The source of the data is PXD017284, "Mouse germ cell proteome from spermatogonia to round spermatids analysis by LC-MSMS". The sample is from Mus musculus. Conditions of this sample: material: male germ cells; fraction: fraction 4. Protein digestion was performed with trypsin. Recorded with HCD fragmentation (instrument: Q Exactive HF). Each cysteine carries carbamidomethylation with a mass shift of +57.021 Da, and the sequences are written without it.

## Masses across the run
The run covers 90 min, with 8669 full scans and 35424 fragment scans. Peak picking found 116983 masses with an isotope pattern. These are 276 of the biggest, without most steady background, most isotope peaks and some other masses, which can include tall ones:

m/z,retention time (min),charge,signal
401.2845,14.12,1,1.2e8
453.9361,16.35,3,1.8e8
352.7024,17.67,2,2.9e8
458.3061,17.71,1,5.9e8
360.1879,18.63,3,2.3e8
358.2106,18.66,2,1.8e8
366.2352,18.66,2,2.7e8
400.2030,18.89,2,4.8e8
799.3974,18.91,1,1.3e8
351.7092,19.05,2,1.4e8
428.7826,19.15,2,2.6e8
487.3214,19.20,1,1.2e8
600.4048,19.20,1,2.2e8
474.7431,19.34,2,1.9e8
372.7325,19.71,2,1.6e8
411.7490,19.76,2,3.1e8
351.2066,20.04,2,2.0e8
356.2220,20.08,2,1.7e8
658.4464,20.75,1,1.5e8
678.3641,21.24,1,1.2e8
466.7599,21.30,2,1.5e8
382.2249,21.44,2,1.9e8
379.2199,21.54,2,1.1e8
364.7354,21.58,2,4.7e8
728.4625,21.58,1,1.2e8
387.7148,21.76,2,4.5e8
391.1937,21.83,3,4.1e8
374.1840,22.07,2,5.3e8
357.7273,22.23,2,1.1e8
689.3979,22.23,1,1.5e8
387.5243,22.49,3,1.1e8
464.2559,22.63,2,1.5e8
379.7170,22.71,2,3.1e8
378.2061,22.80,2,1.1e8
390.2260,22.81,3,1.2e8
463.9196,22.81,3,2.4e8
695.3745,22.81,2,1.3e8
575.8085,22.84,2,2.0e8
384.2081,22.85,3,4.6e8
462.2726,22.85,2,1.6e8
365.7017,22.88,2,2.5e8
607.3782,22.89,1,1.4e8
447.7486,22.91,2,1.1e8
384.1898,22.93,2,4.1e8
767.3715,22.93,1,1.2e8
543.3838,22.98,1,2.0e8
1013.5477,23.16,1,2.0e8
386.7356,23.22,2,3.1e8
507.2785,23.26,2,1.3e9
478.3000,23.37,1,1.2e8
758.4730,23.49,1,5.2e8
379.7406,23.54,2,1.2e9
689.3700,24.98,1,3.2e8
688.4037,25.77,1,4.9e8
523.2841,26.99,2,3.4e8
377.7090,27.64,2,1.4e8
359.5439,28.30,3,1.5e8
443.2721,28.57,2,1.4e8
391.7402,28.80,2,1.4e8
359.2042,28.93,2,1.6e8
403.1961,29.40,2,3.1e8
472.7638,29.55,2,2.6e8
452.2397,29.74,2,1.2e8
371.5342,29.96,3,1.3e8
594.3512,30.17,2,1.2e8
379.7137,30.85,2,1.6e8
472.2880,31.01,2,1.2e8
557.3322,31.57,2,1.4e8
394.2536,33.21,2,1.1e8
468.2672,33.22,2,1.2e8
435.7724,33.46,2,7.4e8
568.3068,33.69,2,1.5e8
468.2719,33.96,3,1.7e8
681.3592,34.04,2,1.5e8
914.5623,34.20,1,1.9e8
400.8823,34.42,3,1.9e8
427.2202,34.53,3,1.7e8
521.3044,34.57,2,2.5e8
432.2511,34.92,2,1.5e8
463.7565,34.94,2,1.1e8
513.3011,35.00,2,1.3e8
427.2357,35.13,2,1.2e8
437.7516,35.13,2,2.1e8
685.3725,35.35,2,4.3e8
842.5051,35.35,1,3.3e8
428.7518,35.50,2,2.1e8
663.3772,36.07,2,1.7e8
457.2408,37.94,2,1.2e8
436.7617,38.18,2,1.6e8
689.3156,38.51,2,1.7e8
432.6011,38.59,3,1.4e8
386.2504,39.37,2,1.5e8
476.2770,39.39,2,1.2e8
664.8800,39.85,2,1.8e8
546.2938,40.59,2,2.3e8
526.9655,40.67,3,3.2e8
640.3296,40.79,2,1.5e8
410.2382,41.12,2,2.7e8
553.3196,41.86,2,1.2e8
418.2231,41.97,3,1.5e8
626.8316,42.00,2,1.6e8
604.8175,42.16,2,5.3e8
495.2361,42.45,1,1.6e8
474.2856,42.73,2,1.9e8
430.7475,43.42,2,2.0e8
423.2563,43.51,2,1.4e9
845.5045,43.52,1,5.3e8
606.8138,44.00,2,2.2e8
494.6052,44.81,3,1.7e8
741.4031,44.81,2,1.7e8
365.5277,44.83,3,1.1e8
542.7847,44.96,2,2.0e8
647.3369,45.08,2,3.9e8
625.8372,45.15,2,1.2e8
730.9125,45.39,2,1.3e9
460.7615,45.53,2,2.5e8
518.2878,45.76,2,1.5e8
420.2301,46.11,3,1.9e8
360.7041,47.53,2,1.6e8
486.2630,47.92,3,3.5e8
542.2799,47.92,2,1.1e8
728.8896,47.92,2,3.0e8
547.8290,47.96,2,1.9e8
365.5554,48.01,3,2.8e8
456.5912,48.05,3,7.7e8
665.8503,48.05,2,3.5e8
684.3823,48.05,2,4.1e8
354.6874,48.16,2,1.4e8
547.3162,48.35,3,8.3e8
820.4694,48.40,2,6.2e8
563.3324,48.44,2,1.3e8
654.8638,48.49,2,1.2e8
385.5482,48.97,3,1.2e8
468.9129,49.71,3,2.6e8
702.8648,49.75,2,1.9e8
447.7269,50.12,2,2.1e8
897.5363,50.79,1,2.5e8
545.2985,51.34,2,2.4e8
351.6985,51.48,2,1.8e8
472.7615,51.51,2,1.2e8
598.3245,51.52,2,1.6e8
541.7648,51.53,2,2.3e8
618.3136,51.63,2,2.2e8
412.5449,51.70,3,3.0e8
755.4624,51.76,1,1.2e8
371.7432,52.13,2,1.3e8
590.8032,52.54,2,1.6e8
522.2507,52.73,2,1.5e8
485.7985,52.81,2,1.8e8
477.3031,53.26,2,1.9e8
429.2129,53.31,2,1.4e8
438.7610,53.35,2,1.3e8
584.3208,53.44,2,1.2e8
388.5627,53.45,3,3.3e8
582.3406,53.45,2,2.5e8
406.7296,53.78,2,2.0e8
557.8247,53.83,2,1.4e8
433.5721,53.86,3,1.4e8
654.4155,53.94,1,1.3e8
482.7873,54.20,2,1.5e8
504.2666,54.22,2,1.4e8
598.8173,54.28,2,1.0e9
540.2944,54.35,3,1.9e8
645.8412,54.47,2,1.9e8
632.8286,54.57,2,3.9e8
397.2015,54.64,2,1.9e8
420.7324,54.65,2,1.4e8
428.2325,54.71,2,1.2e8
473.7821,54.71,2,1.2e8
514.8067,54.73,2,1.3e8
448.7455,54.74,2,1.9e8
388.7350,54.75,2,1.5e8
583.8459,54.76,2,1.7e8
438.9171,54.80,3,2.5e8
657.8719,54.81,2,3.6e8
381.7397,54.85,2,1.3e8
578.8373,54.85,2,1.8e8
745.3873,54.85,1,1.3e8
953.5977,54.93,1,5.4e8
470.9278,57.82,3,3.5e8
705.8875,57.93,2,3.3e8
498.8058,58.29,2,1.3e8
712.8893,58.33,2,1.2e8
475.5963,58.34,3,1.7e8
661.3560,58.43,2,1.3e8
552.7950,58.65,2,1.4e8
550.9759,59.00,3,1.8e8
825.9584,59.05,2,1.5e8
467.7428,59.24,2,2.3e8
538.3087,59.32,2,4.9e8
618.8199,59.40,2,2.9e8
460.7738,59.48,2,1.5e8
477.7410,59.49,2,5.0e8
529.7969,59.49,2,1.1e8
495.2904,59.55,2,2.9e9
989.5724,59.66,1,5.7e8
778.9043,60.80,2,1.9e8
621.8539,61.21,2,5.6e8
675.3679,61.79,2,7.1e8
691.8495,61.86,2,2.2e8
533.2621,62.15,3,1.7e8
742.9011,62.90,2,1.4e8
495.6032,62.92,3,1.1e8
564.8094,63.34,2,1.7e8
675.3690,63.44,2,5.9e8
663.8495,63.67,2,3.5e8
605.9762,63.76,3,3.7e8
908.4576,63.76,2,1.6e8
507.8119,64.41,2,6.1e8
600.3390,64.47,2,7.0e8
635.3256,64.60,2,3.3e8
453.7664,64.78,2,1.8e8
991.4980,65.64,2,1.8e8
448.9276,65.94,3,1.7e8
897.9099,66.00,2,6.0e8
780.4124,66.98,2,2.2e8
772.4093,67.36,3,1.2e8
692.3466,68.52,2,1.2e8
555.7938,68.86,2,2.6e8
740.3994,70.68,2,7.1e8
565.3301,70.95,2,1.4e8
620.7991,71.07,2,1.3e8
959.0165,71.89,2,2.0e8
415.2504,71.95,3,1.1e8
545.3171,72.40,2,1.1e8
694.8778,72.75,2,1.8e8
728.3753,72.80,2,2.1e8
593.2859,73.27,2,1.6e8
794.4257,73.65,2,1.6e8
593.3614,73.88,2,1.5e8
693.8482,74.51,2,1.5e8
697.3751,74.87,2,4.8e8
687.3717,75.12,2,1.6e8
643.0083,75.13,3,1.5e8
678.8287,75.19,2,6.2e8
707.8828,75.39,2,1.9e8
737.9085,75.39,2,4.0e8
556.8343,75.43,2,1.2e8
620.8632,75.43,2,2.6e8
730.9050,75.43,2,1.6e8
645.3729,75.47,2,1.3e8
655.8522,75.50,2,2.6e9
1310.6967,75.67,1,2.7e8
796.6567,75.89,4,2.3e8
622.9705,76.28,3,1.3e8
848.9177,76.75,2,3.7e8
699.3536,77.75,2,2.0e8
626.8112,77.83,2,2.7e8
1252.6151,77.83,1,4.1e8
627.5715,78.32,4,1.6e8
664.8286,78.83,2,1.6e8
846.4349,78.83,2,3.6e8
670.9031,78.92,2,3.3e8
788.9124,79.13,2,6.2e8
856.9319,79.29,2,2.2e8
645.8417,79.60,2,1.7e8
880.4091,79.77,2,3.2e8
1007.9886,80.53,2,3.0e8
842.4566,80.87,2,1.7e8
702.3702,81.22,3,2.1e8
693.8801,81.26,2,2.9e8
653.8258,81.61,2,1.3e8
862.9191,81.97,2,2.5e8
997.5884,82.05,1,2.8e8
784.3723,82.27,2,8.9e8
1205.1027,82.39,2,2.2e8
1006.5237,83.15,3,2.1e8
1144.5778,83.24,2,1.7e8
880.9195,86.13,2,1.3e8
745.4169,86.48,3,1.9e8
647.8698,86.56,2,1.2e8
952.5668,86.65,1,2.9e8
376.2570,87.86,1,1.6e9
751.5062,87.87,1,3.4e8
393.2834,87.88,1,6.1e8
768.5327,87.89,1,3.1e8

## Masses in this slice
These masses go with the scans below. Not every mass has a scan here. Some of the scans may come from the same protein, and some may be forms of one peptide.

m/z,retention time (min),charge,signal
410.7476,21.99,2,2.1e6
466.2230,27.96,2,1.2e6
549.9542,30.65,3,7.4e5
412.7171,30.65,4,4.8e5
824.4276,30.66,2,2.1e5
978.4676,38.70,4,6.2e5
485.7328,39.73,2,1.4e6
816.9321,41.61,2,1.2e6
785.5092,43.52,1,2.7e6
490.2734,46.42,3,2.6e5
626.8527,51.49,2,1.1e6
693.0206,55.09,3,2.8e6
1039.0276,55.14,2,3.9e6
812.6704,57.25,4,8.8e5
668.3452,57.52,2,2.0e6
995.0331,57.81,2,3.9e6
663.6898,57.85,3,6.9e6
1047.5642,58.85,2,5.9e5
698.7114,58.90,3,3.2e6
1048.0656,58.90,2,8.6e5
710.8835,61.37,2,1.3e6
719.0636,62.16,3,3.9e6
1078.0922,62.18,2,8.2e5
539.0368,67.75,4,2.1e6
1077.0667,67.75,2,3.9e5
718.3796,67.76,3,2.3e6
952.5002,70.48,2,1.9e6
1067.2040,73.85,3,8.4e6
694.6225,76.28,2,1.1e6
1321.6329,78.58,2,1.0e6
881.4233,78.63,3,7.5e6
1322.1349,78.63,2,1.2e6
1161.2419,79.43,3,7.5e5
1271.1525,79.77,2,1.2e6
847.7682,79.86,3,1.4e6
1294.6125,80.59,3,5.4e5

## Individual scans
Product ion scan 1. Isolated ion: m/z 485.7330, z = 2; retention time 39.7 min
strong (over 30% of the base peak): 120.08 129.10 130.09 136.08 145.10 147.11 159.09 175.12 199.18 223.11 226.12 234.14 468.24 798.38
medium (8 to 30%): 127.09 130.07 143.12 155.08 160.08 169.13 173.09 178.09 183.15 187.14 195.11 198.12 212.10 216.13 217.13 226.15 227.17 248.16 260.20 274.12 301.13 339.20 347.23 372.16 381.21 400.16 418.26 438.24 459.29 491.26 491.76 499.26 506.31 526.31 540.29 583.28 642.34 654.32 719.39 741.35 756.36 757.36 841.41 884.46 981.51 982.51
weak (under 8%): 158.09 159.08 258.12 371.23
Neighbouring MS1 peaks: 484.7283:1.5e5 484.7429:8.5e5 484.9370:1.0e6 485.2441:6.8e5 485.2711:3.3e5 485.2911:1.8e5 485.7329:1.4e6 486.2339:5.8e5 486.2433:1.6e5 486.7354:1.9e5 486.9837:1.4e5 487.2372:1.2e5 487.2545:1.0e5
Assignment: ATGSWSFSK
Match probability: 99%
Source protein: Bromo adjacent homology domain-containing 1 protein (Bahd1, Q497V6)
Peaks accounted for: y1-H2O (129.10), imm(F) (120.08), a2 (145.10), y1 (147.11), y7 (798.38), imm(W) (159.09), y2 (234.14), y4 (468.24), y1-NH3 (130.09), y3 (381.21), b2 (173.09), b2-H2O (155.08), y6 (741.35), y5 (654.32), y2-H2O (216.13), b3-H2O (212.10)

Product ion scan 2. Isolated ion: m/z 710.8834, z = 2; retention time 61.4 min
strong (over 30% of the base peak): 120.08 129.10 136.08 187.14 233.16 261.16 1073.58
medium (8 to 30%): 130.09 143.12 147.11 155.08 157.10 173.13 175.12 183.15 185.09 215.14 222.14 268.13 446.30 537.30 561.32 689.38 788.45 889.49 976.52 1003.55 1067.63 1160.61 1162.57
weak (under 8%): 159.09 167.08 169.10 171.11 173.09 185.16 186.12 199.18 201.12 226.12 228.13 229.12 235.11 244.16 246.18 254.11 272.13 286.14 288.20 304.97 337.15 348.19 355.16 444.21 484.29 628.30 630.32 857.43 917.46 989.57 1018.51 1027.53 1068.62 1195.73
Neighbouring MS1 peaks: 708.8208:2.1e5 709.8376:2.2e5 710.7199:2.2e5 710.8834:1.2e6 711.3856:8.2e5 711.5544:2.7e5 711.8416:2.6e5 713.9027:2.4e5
Assignment: LFSPSTVQDSLVK
Match probability: 99%
Source protein: MLX-interacting protein (Mlxip, Q2VPU4)
Peaks accounted for: imm(F) (120.08), a2 (233.16), y1-H2O (129.10), b2 (261.16), y10 (1073.58), y1 (147.11), y11 (1160.61), y1-NH3 (130.09), y9 (976.52), int. SP-CO (157.10), y6 (689.38), y7 (788.45), int. SP (185.09), y10²⁺ (537.30), y8 (889.49), y5 (561.32), int. TV-CO (173.13), y4 (446.30), int. PST-H2O (268.13), int. TV (201.12), int. SP-H2O (167.08), int. VQ (228.13), y2 (246.18), int. PST (286.14), int. FS (235.11), b3 (348.19), int. TVQD (444.21)

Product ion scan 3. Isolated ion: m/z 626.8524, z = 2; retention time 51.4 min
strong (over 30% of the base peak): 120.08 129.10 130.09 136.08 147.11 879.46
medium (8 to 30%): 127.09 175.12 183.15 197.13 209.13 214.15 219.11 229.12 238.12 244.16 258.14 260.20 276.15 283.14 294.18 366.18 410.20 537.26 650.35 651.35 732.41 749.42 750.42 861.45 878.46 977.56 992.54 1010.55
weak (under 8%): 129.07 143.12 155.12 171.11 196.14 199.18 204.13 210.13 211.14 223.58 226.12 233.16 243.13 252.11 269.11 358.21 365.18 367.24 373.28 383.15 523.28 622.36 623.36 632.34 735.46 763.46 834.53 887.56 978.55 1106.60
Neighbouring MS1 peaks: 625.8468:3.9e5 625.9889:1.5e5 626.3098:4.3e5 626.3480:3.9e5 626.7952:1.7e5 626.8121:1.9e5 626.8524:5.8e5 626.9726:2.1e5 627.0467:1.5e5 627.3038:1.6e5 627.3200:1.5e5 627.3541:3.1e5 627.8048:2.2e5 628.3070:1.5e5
Assignment: LPRPWIVDEK
Match probability: 99%
Source protein: E3 ubiquitin-protein ligase MIB1 (Mib1, Q80SY4)
Peaks accounted for: y1-H2O (129.10), y1 (147.11), y1-NH3 (130.09), b8 (977.56), y2-H2O (258.14), a2 (183.15), y2 (276.15), b3 (367.24), b6 (763.46), b2 (211.14), b9 (1106.60), a6 (735.46)

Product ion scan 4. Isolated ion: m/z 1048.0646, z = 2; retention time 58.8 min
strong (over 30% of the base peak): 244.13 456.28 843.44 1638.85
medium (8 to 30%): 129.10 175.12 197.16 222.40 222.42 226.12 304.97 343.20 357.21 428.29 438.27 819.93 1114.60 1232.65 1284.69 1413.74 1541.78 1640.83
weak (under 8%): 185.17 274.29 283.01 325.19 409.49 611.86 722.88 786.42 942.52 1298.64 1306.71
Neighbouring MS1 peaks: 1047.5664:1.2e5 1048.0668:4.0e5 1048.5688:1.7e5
Assignment: KDVLPGAEGLTAVGGQAGNLAR selected as M+1
Match probability: 99%
Source protein: ATP-binding cassette sub-family A member 2 (Abca2, P41234)
Peaks accounted for: y18 (1638.85), b4 (456.28), b2 (244.13), y9 (843.44), y14 (1284.69), a4 (428.29), b2-H2O (226.12), y1 (175.12), y18²⁺ (819.93), y15 (1413.74), y12 (1114.60), y17 (1541.78), b3 (343.20), b4-H2O (438.27), y10 (942.52), y8 (786.42), b3-H2O (325.19)

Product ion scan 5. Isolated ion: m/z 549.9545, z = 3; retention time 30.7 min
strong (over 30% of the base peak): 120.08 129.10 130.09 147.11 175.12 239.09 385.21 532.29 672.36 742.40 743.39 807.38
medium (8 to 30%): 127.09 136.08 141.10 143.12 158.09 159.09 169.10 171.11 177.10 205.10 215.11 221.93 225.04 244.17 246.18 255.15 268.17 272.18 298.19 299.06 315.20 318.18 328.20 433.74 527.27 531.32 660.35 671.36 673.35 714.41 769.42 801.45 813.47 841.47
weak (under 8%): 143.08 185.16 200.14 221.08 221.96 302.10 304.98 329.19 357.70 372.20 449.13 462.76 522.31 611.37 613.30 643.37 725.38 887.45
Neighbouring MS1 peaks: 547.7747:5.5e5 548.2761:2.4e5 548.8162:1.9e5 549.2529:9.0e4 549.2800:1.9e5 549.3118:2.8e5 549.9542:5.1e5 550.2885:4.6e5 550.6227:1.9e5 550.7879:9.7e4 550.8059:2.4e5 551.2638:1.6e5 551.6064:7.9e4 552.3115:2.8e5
Assignment: KRPASMAVM[+15.9949]EGDLVK
Match probability: 99%
Source protein: Rho GTPase-activating protein 17 (Arhgap17, Q3UIA2)
Peaks accounted for: y1-H2O (129.10), y7-CH4SO (743.39), y1 (147.11), b7 (742.40), y1-NH3 (130.09), y7 (807.38), y5 (531.32), a7 (714.41), y6 (660.35), b6 (671.36), b8 (841.47), a8 (813.47), b2-NH3 (268.17), y2 (246.18), int. EGD (302.10), b5-H2O (522.31), int. M[+15.9949]EGD (449.13), a6 (643.37), b7-NH3 (725.38)

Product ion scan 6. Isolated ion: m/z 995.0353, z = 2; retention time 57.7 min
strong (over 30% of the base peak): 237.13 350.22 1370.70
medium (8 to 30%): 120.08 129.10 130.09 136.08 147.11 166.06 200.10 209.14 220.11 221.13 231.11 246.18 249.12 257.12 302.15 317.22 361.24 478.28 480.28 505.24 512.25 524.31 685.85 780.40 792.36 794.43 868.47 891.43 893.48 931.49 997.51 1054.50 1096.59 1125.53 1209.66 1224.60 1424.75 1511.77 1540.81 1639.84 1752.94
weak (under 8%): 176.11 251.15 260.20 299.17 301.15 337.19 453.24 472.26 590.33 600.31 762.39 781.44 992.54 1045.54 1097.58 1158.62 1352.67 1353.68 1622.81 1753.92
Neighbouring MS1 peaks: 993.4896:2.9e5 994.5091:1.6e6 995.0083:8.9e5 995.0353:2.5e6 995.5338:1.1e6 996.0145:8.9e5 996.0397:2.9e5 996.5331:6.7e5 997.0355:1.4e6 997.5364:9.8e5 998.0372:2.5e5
Assignment: VHIQSSQIVESSGLYTLK
Match probability: 99%
Source protein: Cell surface glycoprotein MUC18 (Mcam, Q8R2Y2)
Peaks accounted for: b2 (237.13), b3 (350.22), y1 (147.11), y16 (1752.94), y14 (1511.77), y10 (1096.59), y1-H2O (129.10), y9 (997.51), y15 (1639.84), y8 (868.47), b8 (893.48), imm(Y) (136.08), b4 (478.28), y11 (1209.66), y1-NH3 (130.09), b7 (780.40), y3 (361.24), a2 (209.14), y13 (1424.75), y4 (524.31), b9 (992.54), b13+i (1353.68), y2 (260.20), y7 (781.44), b13 (1352.67), y15-NH3 (1622.81), b7-H2O (762.39), int. HI (251.15)

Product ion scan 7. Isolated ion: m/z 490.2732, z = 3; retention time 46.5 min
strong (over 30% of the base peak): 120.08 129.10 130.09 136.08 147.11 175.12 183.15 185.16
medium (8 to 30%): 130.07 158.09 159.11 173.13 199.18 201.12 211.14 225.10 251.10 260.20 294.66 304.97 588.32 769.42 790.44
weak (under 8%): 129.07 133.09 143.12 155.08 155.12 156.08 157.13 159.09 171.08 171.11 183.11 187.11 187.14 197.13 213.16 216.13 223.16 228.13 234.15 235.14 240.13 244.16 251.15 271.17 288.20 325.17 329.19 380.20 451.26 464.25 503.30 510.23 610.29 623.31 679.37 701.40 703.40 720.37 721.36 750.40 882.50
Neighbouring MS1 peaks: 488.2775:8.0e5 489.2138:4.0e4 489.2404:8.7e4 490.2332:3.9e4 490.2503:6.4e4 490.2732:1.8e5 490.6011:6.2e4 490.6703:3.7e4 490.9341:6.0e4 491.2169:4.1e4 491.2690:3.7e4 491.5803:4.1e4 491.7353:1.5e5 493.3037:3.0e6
Assignment: IVLSEHSSLTNLR
Match probability: 95%
Source protein: Cytosolic carboxypeptidase-like protein 5 (Agbl5, Q09M02)
Peaks accounted for: a2 (185.16), y1 (175.12), y7 (790.44), y1-NH3 (158.09), y6 (703.40), b2 (213.16), y2 (288.20), y2-NH3 (271.17), y8²⁺ (464.25), b6 (679.37), y4 (503.30)

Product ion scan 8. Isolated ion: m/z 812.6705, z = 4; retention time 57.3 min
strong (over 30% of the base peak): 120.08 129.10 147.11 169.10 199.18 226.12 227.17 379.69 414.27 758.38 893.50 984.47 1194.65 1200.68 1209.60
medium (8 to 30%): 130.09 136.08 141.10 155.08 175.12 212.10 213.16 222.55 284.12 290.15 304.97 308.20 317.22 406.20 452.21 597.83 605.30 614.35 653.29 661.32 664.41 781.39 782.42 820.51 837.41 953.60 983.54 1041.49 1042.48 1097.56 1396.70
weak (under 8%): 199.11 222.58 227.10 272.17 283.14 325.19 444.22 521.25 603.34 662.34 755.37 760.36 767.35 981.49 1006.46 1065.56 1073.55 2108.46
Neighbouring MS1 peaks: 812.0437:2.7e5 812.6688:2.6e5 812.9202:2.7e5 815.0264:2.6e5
Assignment: KHIAPAFQPPLPPTDGNALAPAGPEPPSQSSR selected as M+2
Match probability: 90%
Source protein: Rho GTPase-activating protein 17 (Arhgap17, Q3UIA2)
Peaks accounted for: y7 (758.38), y12 (1209.60), y7²⁺ (379.69), b8 (893.50), y9 (984.47), int. PAG (226.12), imm(F) (120.08), b11 (1200.68), y10 (1041.49), y6 (661.32), y1 (175.12), y16-NH3²⁺ (781.39), int. PAGPE (452.21), int. PPL (308.20), int. GPE (284.12), y12²⁺ (605.30), b19²⁺ (983.54), int. PPLPPT (603.34), int. PAFQ (444.22), y10²⁺ (521.25)

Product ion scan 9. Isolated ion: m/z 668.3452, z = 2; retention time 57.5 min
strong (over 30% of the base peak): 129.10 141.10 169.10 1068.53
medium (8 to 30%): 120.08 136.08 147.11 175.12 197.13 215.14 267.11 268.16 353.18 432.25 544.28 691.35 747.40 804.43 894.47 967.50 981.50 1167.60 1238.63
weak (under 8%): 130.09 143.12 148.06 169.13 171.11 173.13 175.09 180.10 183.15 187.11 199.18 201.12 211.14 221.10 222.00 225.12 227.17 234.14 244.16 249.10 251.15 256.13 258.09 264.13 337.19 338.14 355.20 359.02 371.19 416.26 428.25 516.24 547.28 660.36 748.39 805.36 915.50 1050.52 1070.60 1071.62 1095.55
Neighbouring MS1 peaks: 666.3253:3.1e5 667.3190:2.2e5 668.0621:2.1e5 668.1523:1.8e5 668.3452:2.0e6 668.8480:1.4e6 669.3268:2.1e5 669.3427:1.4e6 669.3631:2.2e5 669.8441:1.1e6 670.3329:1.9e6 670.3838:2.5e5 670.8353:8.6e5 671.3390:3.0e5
Assignment: PAVSSFSLDSVAR
Match probability: 99%
Source protein: ATP-binding cassette sub-family A member 2 (Abca2, P41234)
Peaks accounted for: b2 (169.10), y10 (1068.53), a2 (141.10), y11 (1167.60), y4 (432.25), y9 (981.50), imm(F) (120.08), y1 (175.12), y7 (747.40), y8 (894.47), y12 (1238.63), b3 (268.16), y6 (660.36), y5 (547.28), int. AV-CO (143.12), y10-H2O (1050.52), int. AV (171.11), b4 (355.20), b4-H2O (337.19), int. SL (201.12), int. VS (187.11), int. SL-CO (173.13)

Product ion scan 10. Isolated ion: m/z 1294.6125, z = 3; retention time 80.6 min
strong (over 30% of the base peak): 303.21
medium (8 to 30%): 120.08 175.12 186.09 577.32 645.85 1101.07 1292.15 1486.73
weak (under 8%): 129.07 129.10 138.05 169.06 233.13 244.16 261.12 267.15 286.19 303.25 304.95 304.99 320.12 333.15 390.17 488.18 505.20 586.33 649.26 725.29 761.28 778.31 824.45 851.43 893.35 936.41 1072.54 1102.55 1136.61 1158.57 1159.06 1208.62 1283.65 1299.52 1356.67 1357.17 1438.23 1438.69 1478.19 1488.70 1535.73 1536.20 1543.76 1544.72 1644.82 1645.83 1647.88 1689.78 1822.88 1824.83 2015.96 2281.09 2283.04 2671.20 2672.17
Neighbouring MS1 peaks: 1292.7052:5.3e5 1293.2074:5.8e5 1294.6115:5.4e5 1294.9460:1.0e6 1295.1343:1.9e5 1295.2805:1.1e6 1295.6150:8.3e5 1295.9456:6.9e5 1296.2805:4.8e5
Assignment: GQFGDSGFNPYEPAVDFFSGDIMIHPVTNRPADKR
Match probability: 99%
Source protein: Ribosome biogenesis protein BOP1 (Bop1, P97452)
Peaks accounted for: y2 (303.21), y1 (175.12), y23²⁺ (1292.15), y26²⁺ (1486.73), imm(F) (120.08), y10²⁺ (577.32), y19²⁺ (1101.07), b2 (186.09), y11²⁺ (645.85), y14²⁺ (824.45), int. PYE (390.17), b2-NH3 (169.06), y14 (1647.88), y5 (586.33), int. PY-CO (233.13), b9-NH3 (893.35), y23-NH3²⁺ (1283.65), y27²⁺ (1543.76), int. FGD (320.12), y24²⁺+i (1357.17), b7 (649.26), b8-H2O (778.31), y29²⁺ (1645.83), y10-NH3 (1136.61), b12 (1299.52), int. PY (261.12), y24²⁺ (1356.67), b5-NH3 (488.18), b5 (505.20), y20²⁺ (1158.57), b3 (333.15), y2-NH3 (286.19), y25²⁺ (1438.23)

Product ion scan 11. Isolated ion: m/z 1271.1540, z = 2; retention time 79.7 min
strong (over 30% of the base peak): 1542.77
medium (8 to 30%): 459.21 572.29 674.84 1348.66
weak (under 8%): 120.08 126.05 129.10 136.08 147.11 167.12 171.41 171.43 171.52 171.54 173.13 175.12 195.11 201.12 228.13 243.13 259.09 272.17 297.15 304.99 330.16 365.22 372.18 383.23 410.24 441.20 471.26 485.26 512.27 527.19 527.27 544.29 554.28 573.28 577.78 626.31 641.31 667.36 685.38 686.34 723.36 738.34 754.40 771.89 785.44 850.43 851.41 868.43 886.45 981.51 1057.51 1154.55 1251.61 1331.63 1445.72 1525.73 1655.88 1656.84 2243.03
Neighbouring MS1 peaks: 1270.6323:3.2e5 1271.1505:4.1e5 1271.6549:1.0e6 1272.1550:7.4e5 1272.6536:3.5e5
Assignment: SLEEILNSIPPPPPPAMASEAGAPR
Match probability: 99%
Source protein: Structural maintenance of chromosomes protein 4 (Smc4, Q8CG47)
Peaks accounted for: y16 (1542.77), b4 (459.21), y14²⁺ (674.84), y14 (1348.66), b5 (572.29), y15 (1445.72), y16²⁺ (771.89), int. LEE (372.18), b5-H2O (554.28), b8-H2O (868.43), y13²⁺ (626.31), b6 (685.38), y13 (1251.61), b4-H2O (441.20), int. EE (259.09), y15²⁺ (723.36), y12²⁺ (577.78), y16-NH3 (1525.73), y12 (1154.55), a5 (544.29), b8 (886.45), b2 (201.12), b3 (330.16), int. AGAP (297.15), y2 (272.17), y1 (175.12), y5 (471.26), b6-H2O (667.36), a2 (173.13), int. PP (195.11), int. LE (243.13), int. PP-CO (167.12), y14-NH3 (1331.63), int. LEEI (485.26), b9-H2O (981.51), int. LN (228.13), y11 (1057.51)

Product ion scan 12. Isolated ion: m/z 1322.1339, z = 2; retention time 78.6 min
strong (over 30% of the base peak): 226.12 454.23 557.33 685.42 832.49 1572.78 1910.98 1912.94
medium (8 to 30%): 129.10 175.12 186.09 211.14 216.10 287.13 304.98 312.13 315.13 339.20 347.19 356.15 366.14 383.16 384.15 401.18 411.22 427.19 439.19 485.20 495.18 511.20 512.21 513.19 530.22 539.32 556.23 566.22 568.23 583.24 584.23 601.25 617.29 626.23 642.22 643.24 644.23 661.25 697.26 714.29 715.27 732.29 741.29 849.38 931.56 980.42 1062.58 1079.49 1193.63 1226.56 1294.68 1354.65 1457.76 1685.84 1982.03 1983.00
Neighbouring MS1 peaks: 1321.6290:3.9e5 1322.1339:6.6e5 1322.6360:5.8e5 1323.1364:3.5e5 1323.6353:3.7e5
Assignment: GGTNAEMAPQIDYTMMVFKPIAEK selected as M+1
Match probability: 99%
Source protein: RNA 3'-terminal phosphate cyclase (RtcA, Q9D7H3)
Peaks accounted for: y5 (557.33), y16 (1910.98), int. PQ (226.12), y6 (685.42), int. PQID (454.23), y7 (832.49), y13 (1572.78), b8-H2O (714.29), int. PQI (339.20), b6-NH3 (513.19), b5 (401.18), b8-NH3 (715.27), y3 (347.19), b8 (732.29), b5-NH3 (384.15), b7-H2O (643.24), b6-H2O (512.21), y17 (1982.03), y1-H2O (129.10), y12 (1457.76), y8 (931.56), int. NA (186.09), int. NAE (315.13), b7-NH3 (644.23), b6 (530.22), y11 (1294.68), b7 (661.25), b3 (216.10), y10 (1193.63), int. PIAE (411.22), y9 (1062.58), b5-H2O (383.16), b4-H2O (312.13), int. TNA (287.13), y5-H2O (539.32), y14 (1685.84), int. PQIDY (617.29), int. PI (211.14)

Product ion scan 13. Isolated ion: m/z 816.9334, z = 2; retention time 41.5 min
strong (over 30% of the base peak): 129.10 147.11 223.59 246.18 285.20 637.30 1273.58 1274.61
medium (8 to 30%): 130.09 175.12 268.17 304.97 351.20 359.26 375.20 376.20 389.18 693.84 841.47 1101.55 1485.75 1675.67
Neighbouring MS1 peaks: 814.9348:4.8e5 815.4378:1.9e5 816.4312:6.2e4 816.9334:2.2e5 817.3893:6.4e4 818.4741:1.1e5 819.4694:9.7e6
Assignment: KRPASMAVMEGDLVK selected as M+1
Match probability: 90%
Source protein: Rho GTPase-activating protein 17 (Arhgap17, Q3UIA2)
Peaks accounted for: y1 (147.11), y1-H2O (129.10), b12²⁺ (637.30), b12 (1273.58), y2 (246.18), b2 (285.20), y1-NH3 (130.09), b8 (841.47), b2-NH3 (268.17), b14 (1485.75), b10 (1101.55), y3 (359.26), b13²⁺ (693.84)

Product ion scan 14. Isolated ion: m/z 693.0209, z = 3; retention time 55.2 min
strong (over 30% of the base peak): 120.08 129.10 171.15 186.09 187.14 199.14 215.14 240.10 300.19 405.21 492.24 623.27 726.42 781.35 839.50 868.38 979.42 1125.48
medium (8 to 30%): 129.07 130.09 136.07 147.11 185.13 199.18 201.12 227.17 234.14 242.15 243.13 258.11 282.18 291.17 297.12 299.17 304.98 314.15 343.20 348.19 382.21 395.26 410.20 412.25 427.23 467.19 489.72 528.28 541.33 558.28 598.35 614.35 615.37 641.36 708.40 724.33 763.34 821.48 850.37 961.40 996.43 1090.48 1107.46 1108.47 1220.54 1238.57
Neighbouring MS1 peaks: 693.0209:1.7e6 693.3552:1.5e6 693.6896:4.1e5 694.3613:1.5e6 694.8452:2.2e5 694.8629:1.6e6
Assignment: VVTLQGQIIEQSGTMSGGGSK
Match probability: 99%
Source protein: Structural maintenance of chromosomes protein 4 (Smc4, Q8CG47)
Peaks accounted for: y10 (868.38), y6 (492.24), a2 (171.15), y9 (781.35), y5 (405.21), b2 (199.14), y7 (623.27), b8 (839.50), int. QG (186.09), b3 (300.19), int. TL-CO (187.14), int. EQ-H2O (240.10), b7 (726.42), y12 (1125.48), y11-NH3 (979.42), int. TL (215.14), y1-H2O (129.10), y8 (724.33), b3-H2O (282.18), int. LQG (299.17), y12-H2O (1107.46), y11 (996.43), int. QGQ (314.15), int. II-CO (199.18), y10-H2O (850.37), y4 (348.19), int. IE (243.13), int. TLQ (343.20), b4-H2O (395.26), y13 (1238.57), int. II (227.17), int. LQ (242.15), b5 (541.33), int. LQGQ (427.23), y1 (147.11), y1-NH3 (130.09), y9-H2O (763.34), y3 (291.17), b6 (598.35), b8-H2O (821.48), y11-H2O²⁺ (489.72), y2 (234.14), int. EQ (258.11), y13-H2O (1220.54), b7-H2O (708.40), int. VT (201.12)

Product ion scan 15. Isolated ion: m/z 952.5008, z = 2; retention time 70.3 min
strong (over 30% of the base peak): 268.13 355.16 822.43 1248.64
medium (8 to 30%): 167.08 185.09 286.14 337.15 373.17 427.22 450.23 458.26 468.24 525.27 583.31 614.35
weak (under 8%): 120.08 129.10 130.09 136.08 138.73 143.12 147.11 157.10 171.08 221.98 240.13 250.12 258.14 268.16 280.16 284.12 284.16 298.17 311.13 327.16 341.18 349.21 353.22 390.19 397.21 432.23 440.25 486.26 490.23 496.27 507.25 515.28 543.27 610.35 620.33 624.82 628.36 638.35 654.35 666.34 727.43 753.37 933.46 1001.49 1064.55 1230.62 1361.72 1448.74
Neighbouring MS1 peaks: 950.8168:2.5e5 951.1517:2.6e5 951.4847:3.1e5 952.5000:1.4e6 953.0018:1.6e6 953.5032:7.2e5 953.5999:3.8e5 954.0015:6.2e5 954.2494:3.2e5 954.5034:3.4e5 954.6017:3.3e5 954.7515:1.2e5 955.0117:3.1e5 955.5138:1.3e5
Assignment: GIPSTSIPSLEPAASFTTK
Match probability: 99%
Source protein: Phosphatase and actin regulator 4 (Phactr4, Q501J7)
Peaks accounted for: y12 (1248.64), y8 (822.43), int. PST-H2O (268.13), int. PSTS (373.17), int. PST (286.14), int. PSLE (427.22), y5 (583.31), b6-H2O (525.27), y12-H2O (1230.62), int. PSTSI (486.26), y6 (654.35), int. PAA (240.13), b6 (543.27), imm(F) (120.08), y1-H2O (129.10), a2 (143.12), int. IPS-H2O (280.16), b7-H2O (638.35), y14 (1448.74), int. IPS (298.17), y4 (496.27), a6 (515.28), y12²⁺ (624.82), int. PAAS (327.16), y10 (1064.55), y1-NH3 (130.09), y1 (147.11), y3 (349.21), b3 (268.16), y9-H2O (933.46), y13 (1361.72)

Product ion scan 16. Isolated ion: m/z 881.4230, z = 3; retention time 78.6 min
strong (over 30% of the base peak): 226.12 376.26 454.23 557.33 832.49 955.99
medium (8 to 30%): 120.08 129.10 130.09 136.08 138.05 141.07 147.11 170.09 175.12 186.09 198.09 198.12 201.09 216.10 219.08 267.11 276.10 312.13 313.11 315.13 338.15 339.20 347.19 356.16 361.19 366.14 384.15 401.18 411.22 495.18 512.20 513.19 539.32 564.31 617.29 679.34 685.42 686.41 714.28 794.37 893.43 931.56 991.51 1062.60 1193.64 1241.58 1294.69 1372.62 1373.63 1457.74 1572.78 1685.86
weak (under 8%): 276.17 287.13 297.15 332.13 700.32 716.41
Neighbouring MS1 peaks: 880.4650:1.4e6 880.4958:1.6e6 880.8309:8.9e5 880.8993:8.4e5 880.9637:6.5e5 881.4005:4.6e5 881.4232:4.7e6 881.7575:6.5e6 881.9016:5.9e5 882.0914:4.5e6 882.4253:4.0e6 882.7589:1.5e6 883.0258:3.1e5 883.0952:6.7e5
Assignment: GGTNAEMAPQIDYTMMVFKPIAEK
Match probability: 99%
Source protein: RNA 3'-terminal phosphate cyclase (RtcA, Q9D7H3)
Peaks accounted for: int. PQ (226.12), y5 (557.33), y16²⁺ (955.99), int. PQID (454.23), y7 (832.49), int. PQI (339.20), y13 (1572.78), y11 (1294.69), y1-H2O (129.10), y9 (1062.60), y6 (685.42), y8 (931.56), b5-NH3 (384.15), b3 (216.10), y3 (347.19), imm(Y) (136.08), y10 (1193.64), y12 (1457.74), b3-H2O (198.09), b5 (401.18), int. NA (186.09), y14 (1685.86), imm(F) (120.08), y1 (147.11), b4-H2O (312.13), b4-NH3 (313.11), b6-NH3 (513.19), int. PQ-CO (198.12), int. PQIDY (617.29), int. NAE (315.13), b8-H2O (714.28), int. PIAE (411.22), b6-H2O (512.20), y5-H2O (539.32), int. AE (201.09), y1-NH3 (130.09), y17²⁺ (991.51), int. AEM (332.13), int. FK (276.17), int. TNA (287.13), int. APQ (297.15)

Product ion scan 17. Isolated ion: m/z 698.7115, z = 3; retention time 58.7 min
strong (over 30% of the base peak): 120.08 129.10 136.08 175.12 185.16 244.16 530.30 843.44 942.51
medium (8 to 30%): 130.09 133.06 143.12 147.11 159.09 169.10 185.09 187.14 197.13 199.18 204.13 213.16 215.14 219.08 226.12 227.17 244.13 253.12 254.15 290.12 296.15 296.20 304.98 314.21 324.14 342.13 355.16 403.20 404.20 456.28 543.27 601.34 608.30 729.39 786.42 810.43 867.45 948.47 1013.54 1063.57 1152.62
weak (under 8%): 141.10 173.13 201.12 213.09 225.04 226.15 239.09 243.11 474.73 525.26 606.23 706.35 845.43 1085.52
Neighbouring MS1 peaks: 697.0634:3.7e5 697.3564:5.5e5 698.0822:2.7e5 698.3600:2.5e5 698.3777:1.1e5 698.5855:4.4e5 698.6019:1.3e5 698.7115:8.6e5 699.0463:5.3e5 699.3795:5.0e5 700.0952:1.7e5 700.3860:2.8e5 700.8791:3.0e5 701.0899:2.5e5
Assignment: KDVLPGAEGLTAVGGQAGNLAR
Match probability: 99%
Source protein: ATP-binding cassette sub-family A member 2 (Abca2, P41234)
Peaks accounted for: y9 (843.44), y5 (530.30), y1 (175.12), y10 (942.51), b4 (456.28), y6 (601.34), b9 (867.45), y8 (786.42), y11 (1013.54), b2 (244.13), b8 (810.43), b12 (1152.62), y7 (729.39), b2-H2O (226.12), int. PGAE (355.16), b11-H2O (1063.57), int. PGAEGL (525.26), int. GGQ (243.11)

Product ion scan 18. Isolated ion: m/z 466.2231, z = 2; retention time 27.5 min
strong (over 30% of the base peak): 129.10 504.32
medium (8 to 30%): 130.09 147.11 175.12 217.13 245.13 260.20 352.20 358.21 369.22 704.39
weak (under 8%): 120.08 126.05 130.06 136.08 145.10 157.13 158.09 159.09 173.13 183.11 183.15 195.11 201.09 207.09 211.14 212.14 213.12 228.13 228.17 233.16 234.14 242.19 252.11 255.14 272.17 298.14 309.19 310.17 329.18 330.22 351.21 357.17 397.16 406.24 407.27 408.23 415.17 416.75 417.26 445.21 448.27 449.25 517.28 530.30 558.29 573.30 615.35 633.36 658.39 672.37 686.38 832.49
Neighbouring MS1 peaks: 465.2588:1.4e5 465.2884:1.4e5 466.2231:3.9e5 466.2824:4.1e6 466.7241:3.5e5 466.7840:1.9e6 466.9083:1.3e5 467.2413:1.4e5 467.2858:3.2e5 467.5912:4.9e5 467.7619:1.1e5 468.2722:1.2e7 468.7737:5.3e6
Assignment: HNYPWSK
Match probability: 90%
Source protein: Protein FAM91A1 (Fam91a1, Q3UVG3)
Peaks accounted for: y1-H2O (129.10), y1 (147.11), y1-NH3 (130.09), b2 (252.11), b3 (415.17), imm(Y) (136.08), y2 (234.14), imm(W) (159.09), b3-H2O (397.16), y4 (517.28)
Likely also present: VKAEPFIK/2 at m/z 466.28, with b2 (228.17), y2 (260.20), y3 (407.27), y4 (504.32), y5 (633.36), b6 (672.37), y6 (704.39), y7 (832.49)

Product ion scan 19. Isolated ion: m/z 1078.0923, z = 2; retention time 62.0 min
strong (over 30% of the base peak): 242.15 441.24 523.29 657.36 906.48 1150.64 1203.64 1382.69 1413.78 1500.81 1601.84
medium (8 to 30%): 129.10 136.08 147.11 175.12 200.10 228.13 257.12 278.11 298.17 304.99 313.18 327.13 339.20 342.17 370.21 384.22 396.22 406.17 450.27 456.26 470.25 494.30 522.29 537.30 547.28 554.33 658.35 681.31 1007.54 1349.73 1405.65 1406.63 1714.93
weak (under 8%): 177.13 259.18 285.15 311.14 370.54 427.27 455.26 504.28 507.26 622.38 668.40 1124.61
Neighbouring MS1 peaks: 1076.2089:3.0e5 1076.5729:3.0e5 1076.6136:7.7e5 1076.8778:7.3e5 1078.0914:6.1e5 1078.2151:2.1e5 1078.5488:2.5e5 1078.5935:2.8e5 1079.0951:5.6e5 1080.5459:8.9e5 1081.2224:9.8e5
Assignment: IQQALTSPLPVTPPLEGTHR
Match probability: 99%
Source protein: Phosphatase and actin regulator 4 (Phactr4, Q501J7)
Peaks accounted for: y13 (1413.78), y11 (1203.64), y8 (906.48), y14 (1500.81), b4 (441.24), y15 (1601.84), b2 (242.15), b3 (370.21), b5 (554.33), y4 (470.25), y9 (1007.54), int. QAL (313.18), y1 (175.12), int. QA (200.10), y16 (1714.93), int. QQ (257.12), b5-NH3 (537.30), int. SPL (298.17)

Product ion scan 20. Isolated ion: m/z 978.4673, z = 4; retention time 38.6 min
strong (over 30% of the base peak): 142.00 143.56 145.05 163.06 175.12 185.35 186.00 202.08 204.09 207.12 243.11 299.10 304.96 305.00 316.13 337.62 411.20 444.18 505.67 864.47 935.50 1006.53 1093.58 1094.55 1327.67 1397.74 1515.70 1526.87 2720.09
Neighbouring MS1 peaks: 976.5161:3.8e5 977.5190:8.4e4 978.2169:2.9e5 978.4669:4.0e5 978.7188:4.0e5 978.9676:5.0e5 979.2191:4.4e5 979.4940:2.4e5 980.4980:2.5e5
Assignment: NSNQMTTVPNQAQTGGNSHQLSVSTPHSAAGPSPHTLR selected as M+1
Match probability: 85%
Source protein: Rho GTPase-activating protein 17 (Arhgap17, Q3UIA2)
Peaks accounted for: y13 (1327.67), b4 (444.18), y9 (935.50), y10 (1006.53), b3 (316.13), y8 (864.47), y11 (1093.58), b2 (202.08), int. NQ (243.11), b14 (1515.70), b3-NH3 (299.10), y1 (175.12)

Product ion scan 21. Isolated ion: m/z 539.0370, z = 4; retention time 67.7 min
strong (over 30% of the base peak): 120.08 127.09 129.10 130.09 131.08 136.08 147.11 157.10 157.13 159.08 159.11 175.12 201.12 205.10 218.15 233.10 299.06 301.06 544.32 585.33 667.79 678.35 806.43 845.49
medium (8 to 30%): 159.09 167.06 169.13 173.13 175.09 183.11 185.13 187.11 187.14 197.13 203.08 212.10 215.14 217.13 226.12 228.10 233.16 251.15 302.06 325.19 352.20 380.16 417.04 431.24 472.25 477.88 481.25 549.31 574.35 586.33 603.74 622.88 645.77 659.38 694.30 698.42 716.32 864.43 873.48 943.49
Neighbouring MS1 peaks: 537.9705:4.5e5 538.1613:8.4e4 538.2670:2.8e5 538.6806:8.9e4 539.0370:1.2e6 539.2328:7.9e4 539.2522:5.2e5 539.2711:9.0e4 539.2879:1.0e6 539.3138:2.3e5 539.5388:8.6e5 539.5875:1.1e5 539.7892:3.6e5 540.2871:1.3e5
Assignment: TGSVTLHTQTAIHFAEQLAK
Match probability: 90%
Source protein: RNA 3'-terminal phosphate cyclase (RtcA, Q9D7H3)
Peaks accounted for: imm(F) (120.08), y1-H2O (129.10), y1 (147.11), b2 (159.08), a2 (131.08), y7 (806.43), y1-NH3 (130.09), b7-H2O (678.35), y2 (218.15), y2-NH3 (201.12), y6 (659.38), y8 (943.49), y8²⁺ (472.25), b3-H2O (228.10), int. TLH (352.20)
Likely also present: TMFLPLAER/2 at m/z 539.29, with y1 (175.12), b2 (233.10), b3 (380.16), y5 (585.33), y6 (698.42), y7 (845.49)

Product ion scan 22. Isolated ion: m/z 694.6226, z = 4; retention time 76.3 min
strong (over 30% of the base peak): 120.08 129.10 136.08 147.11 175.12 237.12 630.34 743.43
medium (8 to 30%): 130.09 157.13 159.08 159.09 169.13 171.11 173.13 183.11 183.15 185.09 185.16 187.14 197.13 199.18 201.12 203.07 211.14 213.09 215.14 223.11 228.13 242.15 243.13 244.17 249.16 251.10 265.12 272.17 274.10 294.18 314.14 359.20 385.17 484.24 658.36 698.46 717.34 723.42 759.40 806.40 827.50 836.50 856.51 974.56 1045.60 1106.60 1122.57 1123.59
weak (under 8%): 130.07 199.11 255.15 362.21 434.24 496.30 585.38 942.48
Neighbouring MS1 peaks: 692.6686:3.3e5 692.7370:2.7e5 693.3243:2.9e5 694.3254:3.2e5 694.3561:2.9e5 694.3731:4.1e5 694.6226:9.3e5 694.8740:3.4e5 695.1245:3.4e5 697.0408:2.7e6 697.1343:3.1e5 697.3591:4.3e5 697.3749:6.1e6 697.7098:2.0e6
Assignment: KHVASSLLVSDTSTELSYILPSEAVK selected as M+1
Match probability: 90%
Source protein: ATP-binding cassette sub-family A member 2 (Abca2, P41234)
Peaks accounted for: imm(Y) (136.08), y6 (630.34), y1-H2O (129.10), y1 (147.11), y7 (743.43), y1-NH3 (130.09), b8 (836.50), int. PSEA (385.17), b7 (723.42), y8 (856.51), y10 (1106.60), int. PSEAV (484.24), int. PSE (314.14), b7²⁺ (362.21)

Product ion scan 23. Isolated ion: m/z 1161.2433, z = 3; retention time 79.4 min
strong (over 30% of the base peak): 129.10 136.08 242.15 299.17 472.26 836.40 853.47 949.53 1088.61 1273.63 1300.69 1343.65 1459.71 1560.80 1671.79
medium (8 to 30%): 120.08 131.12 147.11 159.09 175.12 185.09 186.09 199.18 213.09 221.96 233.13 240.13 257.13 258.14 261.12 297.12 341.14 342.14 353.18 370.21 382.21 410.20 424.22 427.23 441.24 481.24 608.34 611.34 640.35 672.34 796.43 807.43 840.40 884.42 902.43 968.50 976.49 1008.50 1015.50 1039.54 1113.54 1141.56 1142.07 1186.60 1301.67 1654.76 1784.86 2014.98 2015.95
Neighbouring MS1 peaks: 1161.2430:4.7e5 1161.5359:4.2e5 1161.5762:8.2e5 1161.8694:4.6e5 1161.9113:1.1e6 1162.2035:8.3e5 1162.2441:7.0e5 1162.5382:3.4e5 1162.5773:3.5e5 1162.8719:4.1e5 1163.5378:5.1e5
Assignment: LQQGLAANPSGYGPLTELPDWSFADGRPAPPMK
Match probability: 99%
Source protein: Large ribosomal subunit protein mL52 (Mrpl52, Q9D0Y8)
Peaks accounted for: y15 (1671.79), y8 (853.47), b2 (242.15), y4 (472.26), y13 (1459.71), y1-H2O (129.10), y25²⁺ (1343.65), int. QGL (299.17), y12 (1273.63), y15²⁺ (836.40), imm(Y) (136.08), b3 (370.21), b4 (427.23), y16 (1784.86), y1 (147.11), b4-NH3 (410.20), b3-NH3 (353.18), y21²⁺+i (1142.07), int. PD (213.09), imm(F) (120.08), y10 (1039.54), b8 (796.43), y2-NH3 (261.12), y9 (968.50), b6 (611.34), y11 (1186.60), int. PS (185.09), y6 (640.35), y18 (2014.98), int. QG (186.09), imm(W) (159.09), y21²⁺ (1141.56), y16-NH3²⁺ (884.42), y15-NH3 (1654.76)

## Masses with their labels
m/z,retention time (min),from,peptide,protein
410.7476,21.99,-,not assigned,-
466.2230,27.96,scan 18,HNYPWSK,Fam91a1
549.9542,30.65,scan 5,KRPASMAVM[+15.9949]EGDLVK,Arhgap17
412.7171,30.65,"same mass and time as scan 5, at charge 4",KRPASMAVM[+15.9949]EGDLVK,Arhgap17
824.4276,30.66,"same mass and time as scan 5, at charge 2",KRPASMAVM[+15.9949]EGDLVK,Arhgap17
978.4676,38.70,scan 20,NSNQMTTVPNQAQTGGNSHQLSVSTPHSAAGPSPHTLR selected as M+1,Arhgap17
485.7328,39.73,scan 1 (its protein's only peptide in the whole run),ATGSWSFSK,Bahd1 (rests on one peptide)
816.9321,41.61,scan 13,KRPASMAVMEGDLVK selected as M+1,Arhgap17
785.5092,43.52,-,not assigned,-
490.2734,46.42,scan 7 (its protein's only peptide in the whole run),IVLSEHSSLTNLR,Agbl5 (rests on one peptide)
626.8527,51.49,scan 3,LPRPWIVDEK,Mib1
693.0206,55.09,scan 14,VVTLQGQIIEQSGTMSGGGSK,Smc4
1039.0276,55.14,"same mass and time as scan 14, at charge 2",VVTLQGQIIEQSGTMSGGGSK,Smc4
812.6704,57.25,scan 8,KHIAPAFQPPLPPTDGNALAPAGPEPPSQSSR selected as M+2,Arhgap17
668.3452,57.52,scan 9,PAVSSFSLDSVAR,Abca2
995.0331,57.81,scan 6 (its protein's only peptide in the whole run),VHIQSSQIVESSGLYTLK,Mcam (rests on one peptide)
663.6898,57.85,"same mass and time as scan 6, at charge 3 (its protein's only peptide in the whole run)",VHIQSSQIVESSGLYTLK,Mcam (rests on one peptide)
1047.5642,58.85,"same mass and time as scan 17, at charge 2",KDVLPGAEGLTAVGGQAGNLAR,Abca2
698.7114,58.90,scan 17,KDVLPGAEGLTAVGGQAGNLAR,Abca2
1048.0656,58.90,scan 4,KDVLPGAEGLTAVGGQAGNLAR selected as M+1,Abca2
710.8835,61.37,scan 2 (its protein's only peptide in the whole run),LFSPSTVQDSLVK,Mlxip (rests on one peptide)
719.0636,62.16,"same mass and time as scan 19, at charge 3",IQQALTSPLPVTPPLEGTHR,Phactr4
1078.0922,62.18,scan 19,IQQALTSPLPVTPPLEGTHR,Phactr4
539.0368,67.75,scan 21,TGSVTLHTQTAIHFAEQLAK,RtcA
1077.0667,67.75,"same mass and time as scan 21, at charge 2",TGSVTLHTQTAIHFAEQLAK,RtcA
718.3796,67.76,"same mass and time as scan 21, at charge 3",TGSVTLHTQTAIHFAEQLAK,RtcA
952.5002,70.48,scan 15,GIPSTSIPSLEPAASFTTK,Phactr4
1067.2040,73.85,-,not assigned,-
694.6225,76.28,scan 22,KHVASSLLVSDTSTELSYILPSEAVK selected as M+1,Abca2
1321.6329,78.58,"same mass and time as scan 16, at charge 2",GGTNAEMAPQIDYTMMVFKPIAEK,RtcA
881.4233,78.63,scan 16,GGTNAEMAPQIDYTMMVFKPIAEK,RtcA
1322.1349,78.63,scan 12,GGTNAEMAPQIDYTMMVFKPIAEK selected as M+1,RtcA
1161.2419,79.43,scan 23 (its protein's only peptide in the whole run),LQQGLAANPSGYGPLTELPDWSFADGRPAPPMK,Mrpl52 (rests on one peptide)
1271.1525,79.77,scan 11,SLEEILNSIPPPPPPAMASEAGAPR,Smc4
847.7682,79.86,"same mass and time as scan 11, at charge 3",SLEEILNSIPPPPPPAMASEAGAPR,Smc4
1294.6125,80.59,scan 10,GQFGDSGFNPYEPAVDFFSGDIMIHPVTNRPADKR,Bop1

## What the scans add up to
- Scans 4, 9, 17 and 22: 3 peptides of ATP-binding cassette sub-family A member 2 (Abca2, P41234). These scans cover residues 144-156, 1259-1284 and 1340-1361 of its 2434 residues.
- Scans 5, 8, 13 and 20: 3 peptides of Rho GTPase-activating protein 17 (Arhgap17, Q3UIA2). These scans cover residues 480-494, 517-548 and 593-630 of its 846 residues.
- Scans 11 and 14: 2 peptides of Structural maintenance of chromosomes protein 4 (Smc4, Q8CG47). These scans cover residues 55-79 and 735-755 of its 1286 residues.
- Scans 12, 16 and 21: 2 peptides of RNA 3'-terminal phosphate cyclase (RtcA, Q9D7H3). These scans cover residues 123-146 and 314-333 of its 366 residues.
- Scans 15 and 19: 2 peptides of Phosphatase and actin regulator 4 (Phactr4, Q501J7). These scans cover residues 293-311 and 414-433 of its 694 residues.